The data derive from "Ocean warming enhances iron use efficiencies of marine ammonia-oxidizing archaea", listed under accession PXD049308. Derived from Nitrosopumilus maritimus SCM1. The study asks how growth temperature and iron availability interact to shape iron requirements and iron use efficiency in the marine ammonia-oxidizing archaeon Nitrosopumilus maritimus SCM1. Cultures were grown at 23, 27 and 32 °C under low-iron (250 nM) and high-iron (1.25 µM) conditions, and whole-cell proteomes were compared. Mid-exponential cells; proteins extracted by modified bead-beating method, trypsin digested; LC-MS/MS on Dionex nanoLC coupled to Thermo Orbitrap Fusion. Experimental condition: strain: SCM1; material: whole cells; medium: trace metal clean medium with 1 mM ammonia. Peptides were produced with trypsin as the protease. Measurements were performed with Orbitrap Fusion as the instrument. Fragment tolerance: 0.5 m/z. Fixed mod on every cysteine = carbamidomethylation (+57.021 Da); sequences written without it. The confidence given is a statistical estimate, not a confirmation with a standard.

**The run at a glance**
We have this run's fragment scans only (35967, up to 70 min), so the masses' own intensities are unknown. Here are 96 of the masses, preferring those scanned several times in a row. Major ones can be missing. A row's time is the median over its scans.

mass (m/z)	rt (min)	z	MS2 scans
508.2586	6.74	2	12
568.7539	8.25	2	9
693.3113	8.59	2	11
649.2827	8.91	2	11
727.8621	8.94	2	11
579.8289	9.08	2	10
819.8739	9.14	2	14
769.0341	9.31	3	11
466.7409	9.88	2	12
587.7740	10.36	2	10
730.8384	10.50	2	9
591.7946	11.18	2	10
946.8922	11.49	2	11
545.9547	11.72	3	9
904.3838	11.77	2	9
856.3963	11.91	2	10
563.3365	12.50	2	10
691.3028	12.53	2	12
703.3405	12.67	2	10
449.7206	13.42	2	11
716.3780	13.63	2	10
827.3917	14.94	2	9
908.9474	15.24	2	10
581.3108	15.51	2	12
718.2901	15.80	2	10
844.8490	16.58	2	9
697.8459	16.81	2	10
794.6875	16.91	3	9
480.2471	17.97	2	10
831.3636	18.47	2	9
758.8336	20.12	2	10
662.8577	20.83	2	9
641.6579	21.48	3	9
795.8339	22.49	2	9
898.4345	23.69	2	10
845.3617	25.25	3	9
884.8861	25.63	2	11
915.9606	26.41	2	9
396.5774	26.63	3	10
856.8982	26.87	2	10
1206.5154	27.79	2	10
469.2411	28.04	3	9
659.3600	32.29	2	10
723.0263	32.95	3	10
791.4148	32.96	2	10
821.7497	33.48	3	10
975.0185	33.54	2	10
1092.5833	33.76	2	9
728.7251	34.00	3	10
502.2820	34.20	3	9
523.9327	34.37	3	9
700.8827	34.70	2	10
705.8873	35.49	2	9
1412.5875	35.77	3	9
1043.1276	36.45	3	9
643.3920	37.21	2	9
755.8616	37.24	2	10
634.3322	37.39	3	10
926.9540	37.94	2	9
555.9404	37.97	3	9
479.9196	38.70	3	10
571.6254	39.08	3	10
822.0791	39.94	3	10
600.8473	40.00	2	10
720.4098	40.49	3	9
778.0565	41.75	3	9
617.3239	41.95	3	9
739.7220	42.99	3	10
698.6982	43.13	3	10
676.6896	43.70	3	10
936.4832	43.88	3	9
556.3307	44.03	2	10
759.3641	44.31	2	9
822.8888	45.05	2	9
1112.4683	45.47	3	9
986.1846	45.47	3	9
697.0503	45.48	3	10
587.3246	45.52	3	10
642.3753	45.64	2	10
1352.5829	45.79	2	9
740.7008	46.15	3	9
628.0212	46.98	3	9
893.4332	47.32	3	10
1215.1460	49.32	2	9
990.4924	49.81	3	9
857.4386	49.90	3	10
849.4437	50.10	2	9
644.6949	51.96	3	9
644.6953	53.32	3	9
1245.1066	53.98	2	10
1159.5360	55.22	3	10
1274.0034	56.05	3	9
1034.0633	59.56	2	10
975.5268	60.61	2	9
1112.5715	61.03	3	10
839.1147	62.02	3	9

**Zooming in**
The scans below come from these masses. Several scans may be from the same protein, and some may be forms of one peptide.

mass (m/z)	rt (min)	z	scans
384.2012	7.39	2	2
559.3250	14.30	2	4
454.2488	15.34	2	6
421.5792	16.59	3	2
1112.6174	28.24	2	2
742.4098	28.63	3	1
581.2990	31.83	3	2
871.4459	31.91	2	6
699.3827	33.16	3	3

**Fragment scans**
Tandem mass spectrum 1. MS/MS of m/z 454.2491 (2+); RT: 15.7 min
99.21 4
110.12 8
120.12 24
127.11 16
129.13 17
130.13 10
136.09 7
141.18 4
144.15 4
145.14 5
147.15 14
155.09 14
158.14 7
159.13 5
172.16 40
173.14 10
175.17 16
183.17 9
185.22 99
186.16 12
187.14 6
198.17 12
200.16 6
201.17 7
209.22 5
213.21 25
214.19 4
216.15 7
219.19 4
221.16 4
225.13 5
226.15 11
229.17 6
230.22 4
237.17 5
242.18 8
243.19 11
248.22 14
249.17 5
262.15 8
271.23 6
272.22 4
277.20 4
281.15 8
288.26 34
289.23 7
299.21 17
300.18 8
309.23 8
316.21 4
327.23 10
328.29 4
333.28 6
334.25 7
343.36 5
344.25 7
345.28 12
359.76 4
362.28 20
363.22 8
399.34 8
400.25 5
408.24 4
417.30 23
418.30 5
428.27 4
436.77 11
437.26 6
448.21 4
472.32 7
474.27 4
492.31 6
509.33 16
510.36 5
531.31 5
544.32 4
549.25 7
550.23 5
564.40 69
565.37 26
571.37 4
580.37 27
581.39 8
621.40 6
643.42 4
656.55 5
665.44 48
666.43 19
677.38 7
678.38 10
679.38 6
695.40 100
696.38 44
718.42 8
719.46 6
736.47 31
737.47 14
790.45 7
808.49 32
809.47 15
Likeliest peptide: VLDAFNTK
Reliability: 0.99
Fragment ions: 147.15 -> y1 +K; 248.22 -> y2 +T; 362.28 -> y3 +N; 509.33 -> y4 +F; 580.37 -> y5 +A; 695.40 -> y6 +D; 808.49 -> y7 +L; 213.21 -> b2 +VL; 399.34 -> b4 +DA; 129.13 -> y1-H2O; 344.25 -> y3-H2O; 492.31 -> y4-NH3; 677.38 -> y6-H2O; 678.38 -> y6-NH3; 790.45 -> y7-H2O; 643.42 -> b6-NH3; 185.22 -> a2; 120.12 -> immonium F; 510.36 -> y4 13C; 581.39 -> y5 13C; 696.38 -> y6 13C; 809.47 -> y7 13C

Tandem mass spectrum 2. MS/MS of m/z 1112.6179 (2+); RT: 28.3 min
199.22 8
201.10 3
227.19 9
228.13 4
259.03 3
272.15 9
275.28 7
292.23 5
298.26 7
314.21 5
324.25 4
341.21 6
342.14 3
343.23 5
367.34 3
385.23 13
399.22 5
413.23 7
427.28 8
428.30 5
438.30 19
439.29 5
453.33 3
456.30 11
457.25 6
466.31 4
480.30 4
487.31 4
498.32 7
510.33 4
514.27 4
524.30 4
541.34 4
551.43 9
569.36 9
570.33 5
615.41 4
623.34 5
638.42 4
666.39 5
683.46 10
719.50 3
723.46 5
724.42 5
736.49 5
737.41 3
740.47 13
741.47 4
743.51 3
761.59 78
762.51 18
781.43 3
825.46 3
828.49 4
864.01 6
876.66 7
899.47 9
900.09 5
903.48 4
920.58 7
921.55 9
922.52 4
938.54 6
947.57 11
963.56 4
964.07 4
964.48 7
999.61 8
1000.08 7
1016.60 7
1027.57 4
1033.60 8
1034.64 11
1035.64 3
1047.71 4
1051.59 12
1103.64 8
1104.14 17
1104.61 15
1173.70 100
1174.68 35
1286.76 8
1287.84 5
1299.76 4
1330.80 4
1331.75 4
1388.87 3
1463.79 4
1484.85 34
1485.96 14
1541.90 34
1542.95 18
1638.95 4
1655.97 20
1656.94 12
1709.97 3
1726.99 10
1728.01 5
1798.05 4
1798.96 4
Likeliest peptide: IIAEAANGPTLPEADPIIYKK
Reliability: 0.99
Fragment ions: 275.28 -> y2 +KK; 438.30 -> y3 +Y; 551.43 -> y4 +I; 761.59 -> y6 +PI; 876.66 -> y7 +D; 947.57 -> y8 +A; 1173.70 -> y10 +PE; 1286.76 -> y11 +L; 1484.85 -> y13 +PT; 1541.90 -> y14 +G; 1655.97 -> y15 +N; 828.49 -> y15++; 1726.99 -> y16 +A; 864.01 -> y16++; 1798.05 -> y17 +A; 899.47 -> y17++; 964.07 -> y18++ +E; 999.61 -> y19++ +A; 227.19 -> b2 +II; 298.26 -> b3 +A; 427.28 -> b4 +E; 498.32 -> b5 +A; 569.36 -> b6 +A; 683.46 -> b7 +N; 740.47 -> b8 +G; 938.54 -> b10 +PT; 1051.59 -> b11 +L; 1463.79 -> b15; 1638.95 -> y15-NH3; 1709.97 -> y16-NH3; 480.30 -> b5-H2O; 666.39 -> b7-NH3; 723.46 -> b8-NH3; 920.58 -> b10-H2O; 921.55 -> b10-NH3; 1033.60 -> b11-H2O; 1034.64 -> b11-NH3; 1330.80 -> b14-H2O; 199.22 -> a2; 399.22 -> a4; 541.34 -> a6; 1103.64 -> parent-H2O++; 439.29 -> y3 13C; 741.47 -> b8 13C; 762.51 -> y6 13C; 922.52 -> b10-NH3 13C; 1035.64 -> b11-NH3 13C; 1174.68 -> y10 13C; 1287.84 -> y11 13C; 1485.96 -> y13 13C; 1542.95 -> y14 13C; 1656.94 -> y15 13C; 1728.01 -> y16 13C; 1798.96 -> y17 13C

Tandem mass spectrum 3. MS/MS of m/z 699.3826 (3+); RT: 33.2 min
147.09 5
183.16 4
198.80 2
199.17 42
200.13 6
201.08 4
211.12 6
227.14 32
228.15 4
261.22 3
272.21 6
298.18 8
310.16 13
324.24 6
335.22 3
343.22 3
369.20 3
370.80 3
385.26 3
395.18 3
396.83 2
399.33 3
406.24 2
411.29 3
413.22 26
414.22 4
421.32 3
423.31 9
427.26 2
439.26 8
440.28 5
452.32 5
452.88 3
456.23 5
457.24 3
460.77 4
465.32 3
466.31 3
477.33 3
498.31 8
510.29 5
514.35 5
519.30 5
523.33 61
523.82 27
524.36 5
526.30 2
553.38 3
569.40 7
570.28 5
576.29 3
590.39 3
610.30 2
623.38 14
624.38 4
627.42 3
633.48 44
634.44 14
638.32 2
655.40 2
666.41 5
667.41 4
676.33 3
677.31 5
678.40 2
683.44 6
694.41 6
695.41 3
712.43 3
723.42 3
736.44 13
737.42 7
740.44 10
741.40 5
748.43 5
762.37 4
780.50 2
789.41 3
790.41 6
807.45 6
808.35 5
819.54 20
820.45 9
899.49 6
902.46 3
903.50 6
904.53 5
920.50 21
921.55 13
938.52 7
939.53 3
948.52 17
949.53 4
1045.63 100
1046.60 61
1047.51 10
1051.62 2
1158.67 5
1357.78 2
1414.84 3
Relative to scan 2, the neutral mass is about 128.10 Da lighter. The peaks in common include scan 2's b3, b4, b5, b6, b7, b8, b10 and b11. Shifted by that mass: scan 2's y2 to 147.09 (y1 here), y3 to 310.16 (y2 here), y4 to 423.31 (y3 here), y6 to 633.48 (y5 here), y7 to 748.43 (y6 here).
Likeliest peptide: IIAEAANGPTLPEADPIIYK
Reliability: 0.99
Fragment ions: 147.09 -> y1 +K; 310.16 -> y2 +Y; 423.31 -> y3 +I; 633.48 -> y5 +PI; 748.43 -> y6 +D; 819.54 -> y7 +A; 948.52 -> y8 +E; 1045.63 -> y9 +P; 523.33 -> y9++; 1158.67 -> y10 +L; 227.14 -> b2 +II; 298.18 -> b3 +A; 427.26 -> b4 +E; 498.31 -> b5 +A; 569.40 -> b6 +A; 683.44 -> b7 +N; 740.44 -> b8 +G; 938.52 -> b10 +PT; 1051.62 -> b11 +L; 526.30 -> b11++; 406.24 -> y3-NH3; 519.30 -> y4-NH3; 920.50 -> b10-H2O; 199.17 -> a2; 634.44 -> y5 13C; 741.40 -> b8 13C; 921.55 -> b10-H2O 13C; 939.53 -> b10 13C; 949.53 -> y8 13C; 1046.60 -> y9 13C

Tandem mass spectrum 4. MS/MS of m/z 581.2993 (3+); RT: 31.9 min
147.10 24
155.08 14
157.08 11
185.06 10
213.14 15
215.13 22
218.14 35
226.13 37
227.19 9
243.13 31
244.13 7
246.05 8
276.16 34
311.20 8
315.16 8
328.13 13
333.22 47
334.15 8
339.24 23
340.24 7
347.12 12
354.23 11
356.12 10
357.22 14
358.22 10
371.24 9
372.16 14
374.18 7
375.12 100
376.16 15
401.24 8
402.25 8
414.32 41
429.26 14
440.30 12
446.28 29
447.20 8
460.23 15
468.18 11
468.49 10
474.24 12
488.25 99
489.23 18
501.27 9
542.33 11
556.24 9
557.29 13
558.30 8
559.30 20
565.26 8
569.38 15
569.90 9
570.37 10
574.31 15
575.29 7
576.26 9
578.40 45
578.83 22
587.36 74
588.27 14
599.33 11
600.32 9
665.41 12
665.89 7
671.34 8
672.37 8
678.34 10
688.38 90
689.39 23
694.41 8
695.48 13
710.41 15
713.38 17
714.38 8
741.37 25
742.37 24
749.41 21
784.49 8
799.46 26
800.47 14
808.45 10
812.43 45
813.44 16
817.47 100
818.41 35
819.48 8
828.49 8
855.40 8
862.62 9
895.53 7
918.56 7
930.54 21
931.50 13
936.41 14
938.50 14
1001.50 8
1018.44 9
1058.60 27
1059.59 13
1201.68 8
Likeliest peptide: CDVLVPGALENQIDAK
Reliability: 0.99
Fragment ions: 147.10 -> y1 +K; 218.14 -> y2 +A; 333.22 -> y3 +D; 446.28 -> y4 +I; 574.31 -> y5 +Q; 688.38 -> y6 +N; 817.47 -> y7 +E; 930.54 -> y8 +L; 1001.50 -> y9 +A; 501.27 -> y9++; 1058.60 -> y10 +G; 578.40 -> y11++ +P; 276.16 -> b2 +CD; 375.12 -> b3 +V; 488.25 -> b4 +L; 587.36 -> b5 +V; 741.37 -> b7 +PG; 812.43 -> b8 +A; 315.16 -> y3-H2O; 429.26 -> y4-NH3; 557.29 -> y5-NH3; 671.34 -> y6-NH3; 799.46 -> y7-H2O; 347.12 -> a3; 460.23 -> a4; 559.30 -> a5; 713.38 -> a7; 569.38 -> b5-H2O or y11-H2O++; 376.16 -> b3 13C; 447.20 -> y4 13C; 489.23 -> b4 13C; 575.29 -> y5 13C; 588.27 -> b5 13C; 689.39 -> y6 13C; 800.47 -> y7-H2O 13C; 813.44 -> b8 13C; 818.41 -> y7 13C; 931.50 -> y8 13C; 1059.59 -> y10 13C

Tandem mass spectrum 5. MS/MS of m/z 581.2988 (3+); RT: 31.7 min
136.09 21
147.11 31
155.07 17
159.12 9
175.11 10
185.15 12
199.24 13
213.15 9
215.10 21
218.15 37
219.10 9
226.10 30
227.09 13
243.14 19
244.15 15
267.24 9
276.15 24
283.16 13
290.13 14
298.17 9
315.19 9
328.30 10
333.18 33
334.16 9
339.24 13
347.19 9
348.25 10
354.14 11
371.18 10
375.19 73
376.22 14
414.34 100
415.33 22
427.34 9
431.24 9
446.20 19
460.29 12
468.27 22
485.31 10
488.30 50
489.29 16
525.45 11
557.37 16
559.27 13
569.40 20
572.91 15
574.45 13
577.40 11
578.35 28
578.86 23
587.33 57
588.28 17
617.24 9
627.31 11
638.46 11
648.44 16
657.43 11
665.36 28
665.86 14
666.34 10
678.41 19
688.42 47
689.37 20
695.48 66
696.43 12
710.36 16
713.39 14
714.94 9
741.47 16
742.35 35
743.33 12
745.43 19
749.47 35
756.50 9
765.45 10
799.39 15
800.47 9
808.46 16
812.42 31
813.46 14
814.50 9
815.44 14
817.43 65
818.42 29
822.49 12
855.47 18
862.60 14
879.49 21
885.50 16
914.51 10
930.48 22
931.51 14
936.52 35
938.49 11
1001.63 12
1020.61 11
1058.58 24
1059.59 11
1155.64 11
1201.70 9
Same precursor as scan 4 and at about the same time. Shared peaks include that scan's y4, y5, y6, y7, y8, y9, y10 and y11++.
Likeliest peptide: CDVLVPGALENQIDAK
Reliability: 0.99
Fragment ions: 147.11 -> y1 +K; 218.15 -> y2 +A; 333.18 -> y3 +D; 446.20 -> y4 +I; 574.45 -> y5 +Q; 688.42 -> y6 +N; 817.43 -> y7 +E; 930.48 -> y8 +L; 1001.63 -> y9 +A; 1058.58 -> y10 +G; 1155.64 -> y11 +P; 578.35 -> y11++; 276.15 -> b2 +CD; 375.19 -> b3 +V; 488.30 -> b4 +L; 587.33 -> b5 +V; 741.47 -> b7 +PG; 812.42 -> b8 +A; 315.19 -> y3-H2O; 557.37 -> y5-NH3; 799.39 -> y7-H2O; 347.19 -> a3; 460.29 -> a4; 559.27 -> a5; 713.39 -> a7; 376.22 -> b3 13C; 489.29 -> b4 13C; 588.28 -> b5 13C; 689.37 -> y6 13C; 800.47 -> y7-H2O 13C; 813.46 -> b8 13C; 818.42 -> y7 13C; 931.51 -> y8 13C; 1059.59 -> y10 13C

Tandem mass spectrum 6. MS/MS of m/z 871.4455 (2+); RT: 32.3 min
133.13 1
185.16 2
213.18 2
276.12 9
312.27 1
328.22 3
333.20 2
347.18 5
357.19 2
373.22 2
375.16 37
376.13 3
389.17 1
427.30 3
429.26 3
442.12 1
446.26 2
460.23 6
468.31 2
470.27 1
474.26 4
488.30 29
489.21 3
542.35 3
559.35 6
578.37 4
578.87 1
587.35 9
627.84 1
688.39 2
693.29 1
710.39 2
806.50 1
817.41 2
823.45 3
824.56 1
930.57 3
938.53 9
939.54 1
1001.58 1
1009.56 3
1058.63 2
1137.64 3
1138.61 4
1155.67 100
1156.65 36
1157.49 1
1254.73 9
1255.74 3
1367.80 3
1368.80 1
The same neutral mass as scan 4, in a different charge state and at about the same time. Shared peaks include that scan's b5, y3, y4, y6, y7, y8, y10 and y11++.
Likeliest peptide: CDVLVPGALENQIDAK
Reliability: 0.99
Fragment ions: 333.20 -> y3 +DAK; 446.26 -> y4 +I; 688.39 -> y6 +NQ; 817.41 -> y7 +E; 930.57 -> y8 +L; 1058.63 -> y10 +GA; 1155.67 -> y11 +P; 578.37 -> y11++; 1254.73 -> y12 +V; 1367.80 -> y13 +L; 276.12 -> b2 +CD; 375.16 -> b3 +V; 488.30 -> b4 +L; 587.35 -> b5 +V; 429.26 -> y4-NH3; 1137.64 -> y11-H2O; 1138.61 -> y11-NH3; 357.19 -> b3-H2O; 470.27 -> b4-H2O; 133.13 -> a1; 347.18 -> a3; 460.23 -> a4; 559.35 -> a5; 376.13 -> b3 13C; 489.21 -> b4 13C; 1156.65 -> y11 13C; 1255.74 -> y12 13C; 1368.80 -> y13 13C

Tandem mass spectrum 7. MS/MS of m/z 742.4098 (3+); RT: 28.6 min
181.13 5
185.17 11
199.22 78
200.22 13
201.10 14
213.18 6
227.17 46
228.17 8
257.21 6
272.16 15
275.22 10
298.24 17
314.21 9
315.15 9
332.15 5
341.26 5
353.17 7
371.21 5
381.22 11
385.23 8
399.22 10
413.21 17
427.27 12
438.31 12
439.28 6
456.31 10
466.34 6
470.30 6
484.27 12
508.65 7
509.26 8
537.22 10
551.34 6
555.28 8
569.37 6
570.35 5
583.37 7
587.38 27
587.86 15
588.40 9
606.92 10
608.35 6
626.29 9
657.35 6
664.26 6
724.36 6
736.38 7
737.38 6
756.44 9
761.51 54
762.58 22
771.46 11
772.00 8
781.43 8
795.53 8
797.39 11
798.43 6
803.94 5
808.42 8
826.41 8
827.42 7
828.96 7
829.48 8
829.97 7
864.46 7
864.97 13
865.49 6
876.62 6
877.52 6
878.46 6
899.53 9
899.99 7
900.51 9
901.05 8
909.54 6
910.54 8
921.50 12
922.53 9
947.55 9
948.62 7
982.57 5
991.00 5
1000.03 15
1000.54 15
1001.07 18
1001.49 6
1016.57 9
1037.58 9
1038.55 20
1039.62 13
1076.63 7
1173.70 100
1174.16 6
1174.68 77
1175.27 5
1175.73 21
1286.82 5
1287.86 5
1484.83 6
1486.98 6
Relative to scan 2, the neutral mass is about 0.99 Da heavier. Shared peaks include that scan's y6, y7, y8, y10, y11, y13, y16++ and y19++.
Likeliest peptide: IIAEAAN(deam)GPTLPEADPIIYKK
Reliability: 0.95
Fragment ions: 275.22 -> y2 +KK; 438.31 -> y3 +Y; 761.51 -> y6 +PII; 381.22 -> y6++; 876.62 -> y7 +D; 947.55 -> y8 +A; 1076.63 -> y9 +E; 1173.70 -> y10 +P; 587.38 -> y10++; 1286.82 -> y11 +L; 1484.83 -> y13 +PT; 771.46 -> y14++ +G; 864.46 -> y16++ +AN(deam); 899.99 -> y17++ +A; 1000.03 -> y19++ +AE; 227.17 -> b2 +II; 298.24 -> b3 +A; 427.27 -> b4 +E; 569.37 -> b6 +AA; 781.43 -> b16++; 257.21 -> y2-H2O; 991.00 -> y19-H2O++; 921.50 -> b10-H2O; 199.22 -> a2; 762.58 -> y6 13C; 922.53 -> b10-H2O 13C

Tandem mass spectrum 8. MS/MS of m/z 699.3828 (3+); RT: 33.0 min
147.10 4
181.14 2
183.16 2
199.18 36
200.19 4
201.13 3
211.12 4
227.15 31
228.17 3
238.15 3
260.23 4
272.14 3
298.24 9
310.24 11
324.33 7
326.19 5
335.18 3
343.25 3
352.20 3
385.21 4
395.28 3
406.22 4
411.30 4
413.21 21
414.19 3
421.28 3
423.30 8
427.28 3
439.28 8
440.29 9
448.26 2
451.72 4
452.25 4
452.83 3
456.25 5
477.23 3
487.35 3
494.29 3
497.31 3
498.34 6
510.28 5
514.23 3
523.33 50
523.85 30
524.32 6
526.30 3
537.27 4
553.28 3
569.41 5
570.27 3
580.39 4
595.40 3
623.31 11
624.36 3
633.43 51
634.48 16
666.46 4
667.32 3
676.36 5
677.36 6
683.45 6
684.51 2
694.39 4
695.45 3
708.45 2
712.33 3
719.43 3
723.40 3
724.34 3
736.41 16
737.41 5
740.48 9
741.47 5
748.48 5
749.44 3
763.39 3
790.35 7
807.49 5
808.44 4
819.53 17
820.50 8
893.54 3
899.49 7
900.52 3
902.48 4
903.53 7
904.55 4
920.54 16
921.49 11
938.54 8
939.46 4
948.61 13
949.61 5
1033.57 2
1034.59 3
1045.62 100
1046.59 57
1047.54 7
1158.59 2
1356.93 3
Same precursor as scan 3 and at about the same time. The peaks in common include scan 3's y3, y5, y6, y7, y8, y9, y9++ and y10.
Likeliest peptide: IIAEAANGPTLPEADPIIYK
Reliability: 0.99
Fragment ions: 147.10 -> y1 +K; 310.24 -> y2 +Y; 423.30 -> y3 +I; 633.43 -> y5 +PI; 748.48 -> y6 +D; 819.53 -> y7 +A; 948.61 -> y8 +E; 1045.62 -> y9 +P; 523.33 -> y9++; 1158.59 -> y10 +L; 1356.93 -> y12 +PT; 227.15 -> b2 +II; 298.24 -> b3 +A; 427.28 -> b4 +E; 498.34 -> b5 +A; 569.41 -> b6 +A; 683.45 -> b7 +N; 740.48 -> b8 +G; 938.54 -> b10 +PT; 526.30 -> b11++ +L; 920.54 -> b10-H2O; 1033.57 -> b11-H2O; 199.18 -> a2; 634.48 -> y5 13C; 684.51 -> b7 13C; 741.47 -> b8 13C; 749.44 -> y6 13C; 921.49 -> b10-H2O 13C; 939.46 -> b10 13C; 949.61 -> y8 13C; 1046.59 -> y9 13C

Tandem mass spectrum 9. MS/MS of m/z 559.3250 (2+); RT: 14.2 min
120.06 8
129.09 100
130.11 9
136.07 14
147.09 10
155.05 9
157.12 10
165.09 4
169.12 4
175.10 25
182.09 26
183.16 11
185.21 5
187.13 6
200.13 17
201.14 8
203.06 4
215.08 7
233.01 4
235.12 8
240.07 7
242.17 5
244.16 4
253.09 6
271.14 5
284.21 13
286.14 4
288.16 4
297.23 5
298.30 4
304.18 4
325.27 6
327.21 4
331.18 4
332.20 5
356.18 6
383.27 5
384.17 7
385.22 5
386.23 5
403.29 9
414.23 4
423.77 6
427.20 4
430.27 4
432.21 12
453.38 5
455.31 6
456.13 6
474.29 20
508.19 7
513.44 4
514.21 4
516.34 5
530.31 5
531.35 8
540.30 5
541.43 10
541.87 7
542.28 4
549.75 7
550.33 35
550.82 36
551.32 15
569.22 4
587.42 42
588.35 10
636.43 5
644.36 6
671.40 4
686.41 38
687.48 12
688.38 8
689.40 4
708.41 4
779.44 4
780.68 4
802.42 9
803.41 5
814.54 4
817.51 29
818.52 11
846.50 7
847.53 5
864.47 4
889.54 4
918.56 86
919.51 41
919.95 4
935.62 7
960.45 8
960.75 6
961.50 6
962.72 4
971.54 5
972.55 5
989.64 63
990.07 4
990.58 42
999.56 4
Likeliest peptide: KATMVLAVER
Reliability: 0.99
Fragment ions: 175.10 -> y1 +R; 304.18 -> y2 +E; 403.29 -> y3 +V; 474.29 -> y4 +A; 587.42 -> y5 +L; 686.41 -> y6 +V; 817.51 -> y7 +M; 918.56 -> y8 +T; 989.64 -> y9 +A; 200.13 -> b2 +KA; 432.21 -> b4 +TM; 531.35 -> b5 +V; 644.36 -> b6 +L; 814.54 -> b8 +AV; 157.12 -> y1-H2O; 286.14 -> y2-H2O; 971.54 -> y9-H2O; 972.55 -> y9-NH3; 182.09 -> b2-H2O; 284.21 -> b3-NH3; 414.23 -> b4-H2O; 550.82 -> parent-H2O++; 588.35 -> y5 13C; 687.48 -> y6 13C; 818.52 -> y7 13C; 919.51 -> y8 13C

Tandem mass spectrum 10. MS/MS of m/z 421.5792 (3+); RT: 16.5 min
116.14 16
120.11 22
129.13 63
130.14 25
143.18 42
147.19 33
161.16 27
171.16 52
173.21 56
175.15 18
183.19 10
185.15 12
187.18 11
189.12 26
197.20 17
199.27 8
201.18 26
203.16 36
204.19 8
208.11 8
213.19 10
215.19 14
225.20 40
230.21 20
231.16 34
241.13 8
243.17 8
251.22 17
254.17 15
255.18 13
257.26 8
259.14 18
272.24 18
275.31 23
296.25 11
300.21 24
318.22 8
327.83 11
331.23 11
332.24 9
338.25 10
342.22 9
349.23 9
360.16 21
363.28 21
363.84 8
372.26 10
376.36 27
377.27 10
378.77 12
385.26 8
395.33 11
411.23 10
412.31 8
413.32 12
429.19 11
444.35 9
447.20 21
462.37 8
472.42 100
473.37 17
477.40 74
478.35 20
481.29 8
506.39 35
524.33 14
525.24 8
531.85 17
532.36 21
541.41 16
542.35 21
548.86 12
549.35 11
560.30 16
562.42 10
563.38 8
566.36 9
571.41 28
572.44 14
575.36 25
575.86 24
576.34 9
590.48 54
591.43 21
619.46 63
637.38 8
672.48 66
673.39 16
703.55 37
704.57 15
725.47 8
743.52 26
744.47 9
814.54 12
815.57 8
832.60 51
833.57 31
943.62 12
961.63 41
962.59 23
Likeliest peptide: unknown

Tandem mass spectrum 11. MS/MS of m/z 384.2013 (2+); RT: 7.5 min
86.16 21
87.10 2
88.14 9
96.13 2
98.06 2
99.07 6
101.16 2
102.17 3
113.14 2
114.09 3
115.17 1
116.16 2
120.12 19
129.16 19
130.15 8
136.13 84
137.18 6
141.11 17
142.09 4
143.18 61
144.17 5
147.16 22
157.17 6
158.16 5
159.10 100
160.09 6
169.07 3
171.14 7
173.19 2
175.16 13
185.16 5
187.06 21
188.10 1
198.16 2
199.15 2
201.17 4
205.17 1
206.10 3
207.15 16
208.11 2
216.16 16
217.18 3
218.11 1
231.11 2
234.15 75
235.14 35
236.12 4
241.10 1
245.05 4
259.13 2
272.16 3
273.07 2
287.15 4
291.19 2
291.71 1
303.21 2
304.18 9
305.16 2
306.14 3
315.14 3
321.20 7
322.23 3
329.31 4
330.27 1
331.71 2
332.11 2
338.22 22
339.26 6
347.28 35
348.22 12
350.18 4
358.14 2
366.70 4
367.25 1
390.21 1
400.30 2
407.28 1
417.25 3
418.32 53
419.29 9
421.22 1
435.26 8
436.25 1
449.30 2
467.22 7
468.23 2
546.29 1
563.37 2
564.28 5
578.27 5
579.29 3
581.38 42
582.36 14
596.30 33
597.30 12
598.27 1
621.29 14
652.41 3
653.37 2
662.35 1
Likeliest peptide: DAYALSK
Reliability: 0.99
Fragment ions: 147.16 -> y1 +K; 234.15 -> y2 +S; 347.28 -> y3 +L; 418.32 -> y4 +A; 581.38 -> y5 +Y; 652.41 -> y6 +A; 187.06 -> b2 +DA; 350.18 -> b3 +Y; 621.29 -> b6 +ALS; 129.16 -> y1-H2O; 216.16 -> y2-H2O; 329.31 -> y3-H2O; 400.30 -> y4-H2O; 563.37 -> y5-H2O; 169.07 -> b2-H2O; 88.14 -> a1; 159.10 -> a2; 86.16 -> immonium L/I; 136.13 -> immonium Y; 419.29 -> y4 13C; 582.36 -> y5 13C

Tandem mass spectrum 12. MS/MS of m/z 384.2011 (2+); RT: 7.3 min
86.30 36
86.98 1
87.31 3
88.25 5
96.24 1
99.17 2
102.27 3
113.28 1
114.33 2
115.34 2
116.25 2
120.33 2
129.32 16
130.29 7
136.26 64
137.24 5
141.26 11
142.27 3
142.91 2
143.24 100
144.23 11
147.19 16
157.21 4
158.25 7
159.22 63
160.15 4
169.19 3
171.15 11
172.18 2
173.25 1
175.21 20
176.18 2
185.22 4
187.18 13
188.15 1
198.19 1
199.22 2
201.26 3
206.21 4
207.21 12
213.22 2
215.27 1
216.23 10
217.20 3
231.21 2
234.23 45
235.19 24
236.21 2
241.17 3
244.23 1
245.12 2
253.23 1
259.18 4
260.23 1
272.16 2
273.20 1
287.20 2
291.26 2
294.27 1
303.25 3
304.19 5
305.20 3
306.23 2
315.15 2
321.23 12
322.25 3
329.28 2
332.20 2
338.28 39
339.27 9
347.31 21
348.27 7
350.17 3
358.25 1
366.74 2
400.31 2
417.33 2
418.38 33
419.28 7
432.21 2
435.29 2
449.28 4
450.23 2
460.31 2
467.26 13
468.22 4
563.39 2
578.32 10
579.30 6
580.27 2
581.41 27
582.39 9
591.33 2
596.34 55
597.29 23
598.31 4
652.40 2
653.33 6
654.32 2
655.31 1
Same precursor as scan 11 and at about the same time. The peaks in common include scan 11's b2, b3, y1, y2, y3, y4 and y5.
Likeliest peptide: DAYALSK
Reliability: 0.99
Fragment ions: 147.19 -> y1 +K; 234.23 -> y2 +S; 347.31 -> y3 +L; 418.38 -> y4 +A; 581.41 -> y5 +Y; 187.18 -> b2 +DA; 350.17 -> b3 +Y; 216.23 -> y2-H2O; 329.28 -> y3-H2O; 400.31 -> y4-H2O; 169.19 -> b2-H2O; 159.22 -> a2; 86.30 -> immonium L/I; 136.26 -> immonium Y; 419.28 -> y4 13C; 582.39 -> y5 13C

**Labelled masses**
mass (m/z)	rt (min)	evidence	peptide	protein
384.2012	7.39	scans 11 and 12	DAYALSK	Glutamate dehydrogenase (A9A2G9)
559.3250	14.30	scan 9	KATMVLAVER	Glutamate dehydrogenase (A9A2G9)
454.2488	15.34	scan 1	VLDAFNTK	Glutamate dehydrogenase (A9A2G9)
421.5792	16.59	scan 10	no label	-
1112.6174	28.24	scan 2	IIAEAANGPTLPEADPIIYKK	Glutamate dehydrogenase (A9A2G9)
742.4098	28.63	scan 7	IIAEAAN(deam)GPTLPEADPIIYKK	Glutamate dehydrogenase (A9A2G9)
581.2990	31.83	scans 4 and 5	CDVLVPGALENQIDAK	Glutamate dehydrogenase (A9A2G9)
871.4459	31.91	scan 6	CDVLVPGALENQIDAK	Glutamate dehydrogenase (A9A2G9)
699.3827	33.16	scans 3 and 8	IIAEAANGPTLPEADPIIYK	Glutamate dehydrogenase (A9A2G9)

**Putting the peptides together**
- Scans 1, 2, 3, 4, 5, 6, 7, 8, 9, 11 and 12: 6 peptides of Glutamate dehydrogenase (Nmar_1312, A9A2G9). These scans cover residues 295-310, 319-339, 389-395 and 403-420 of its 424 residues.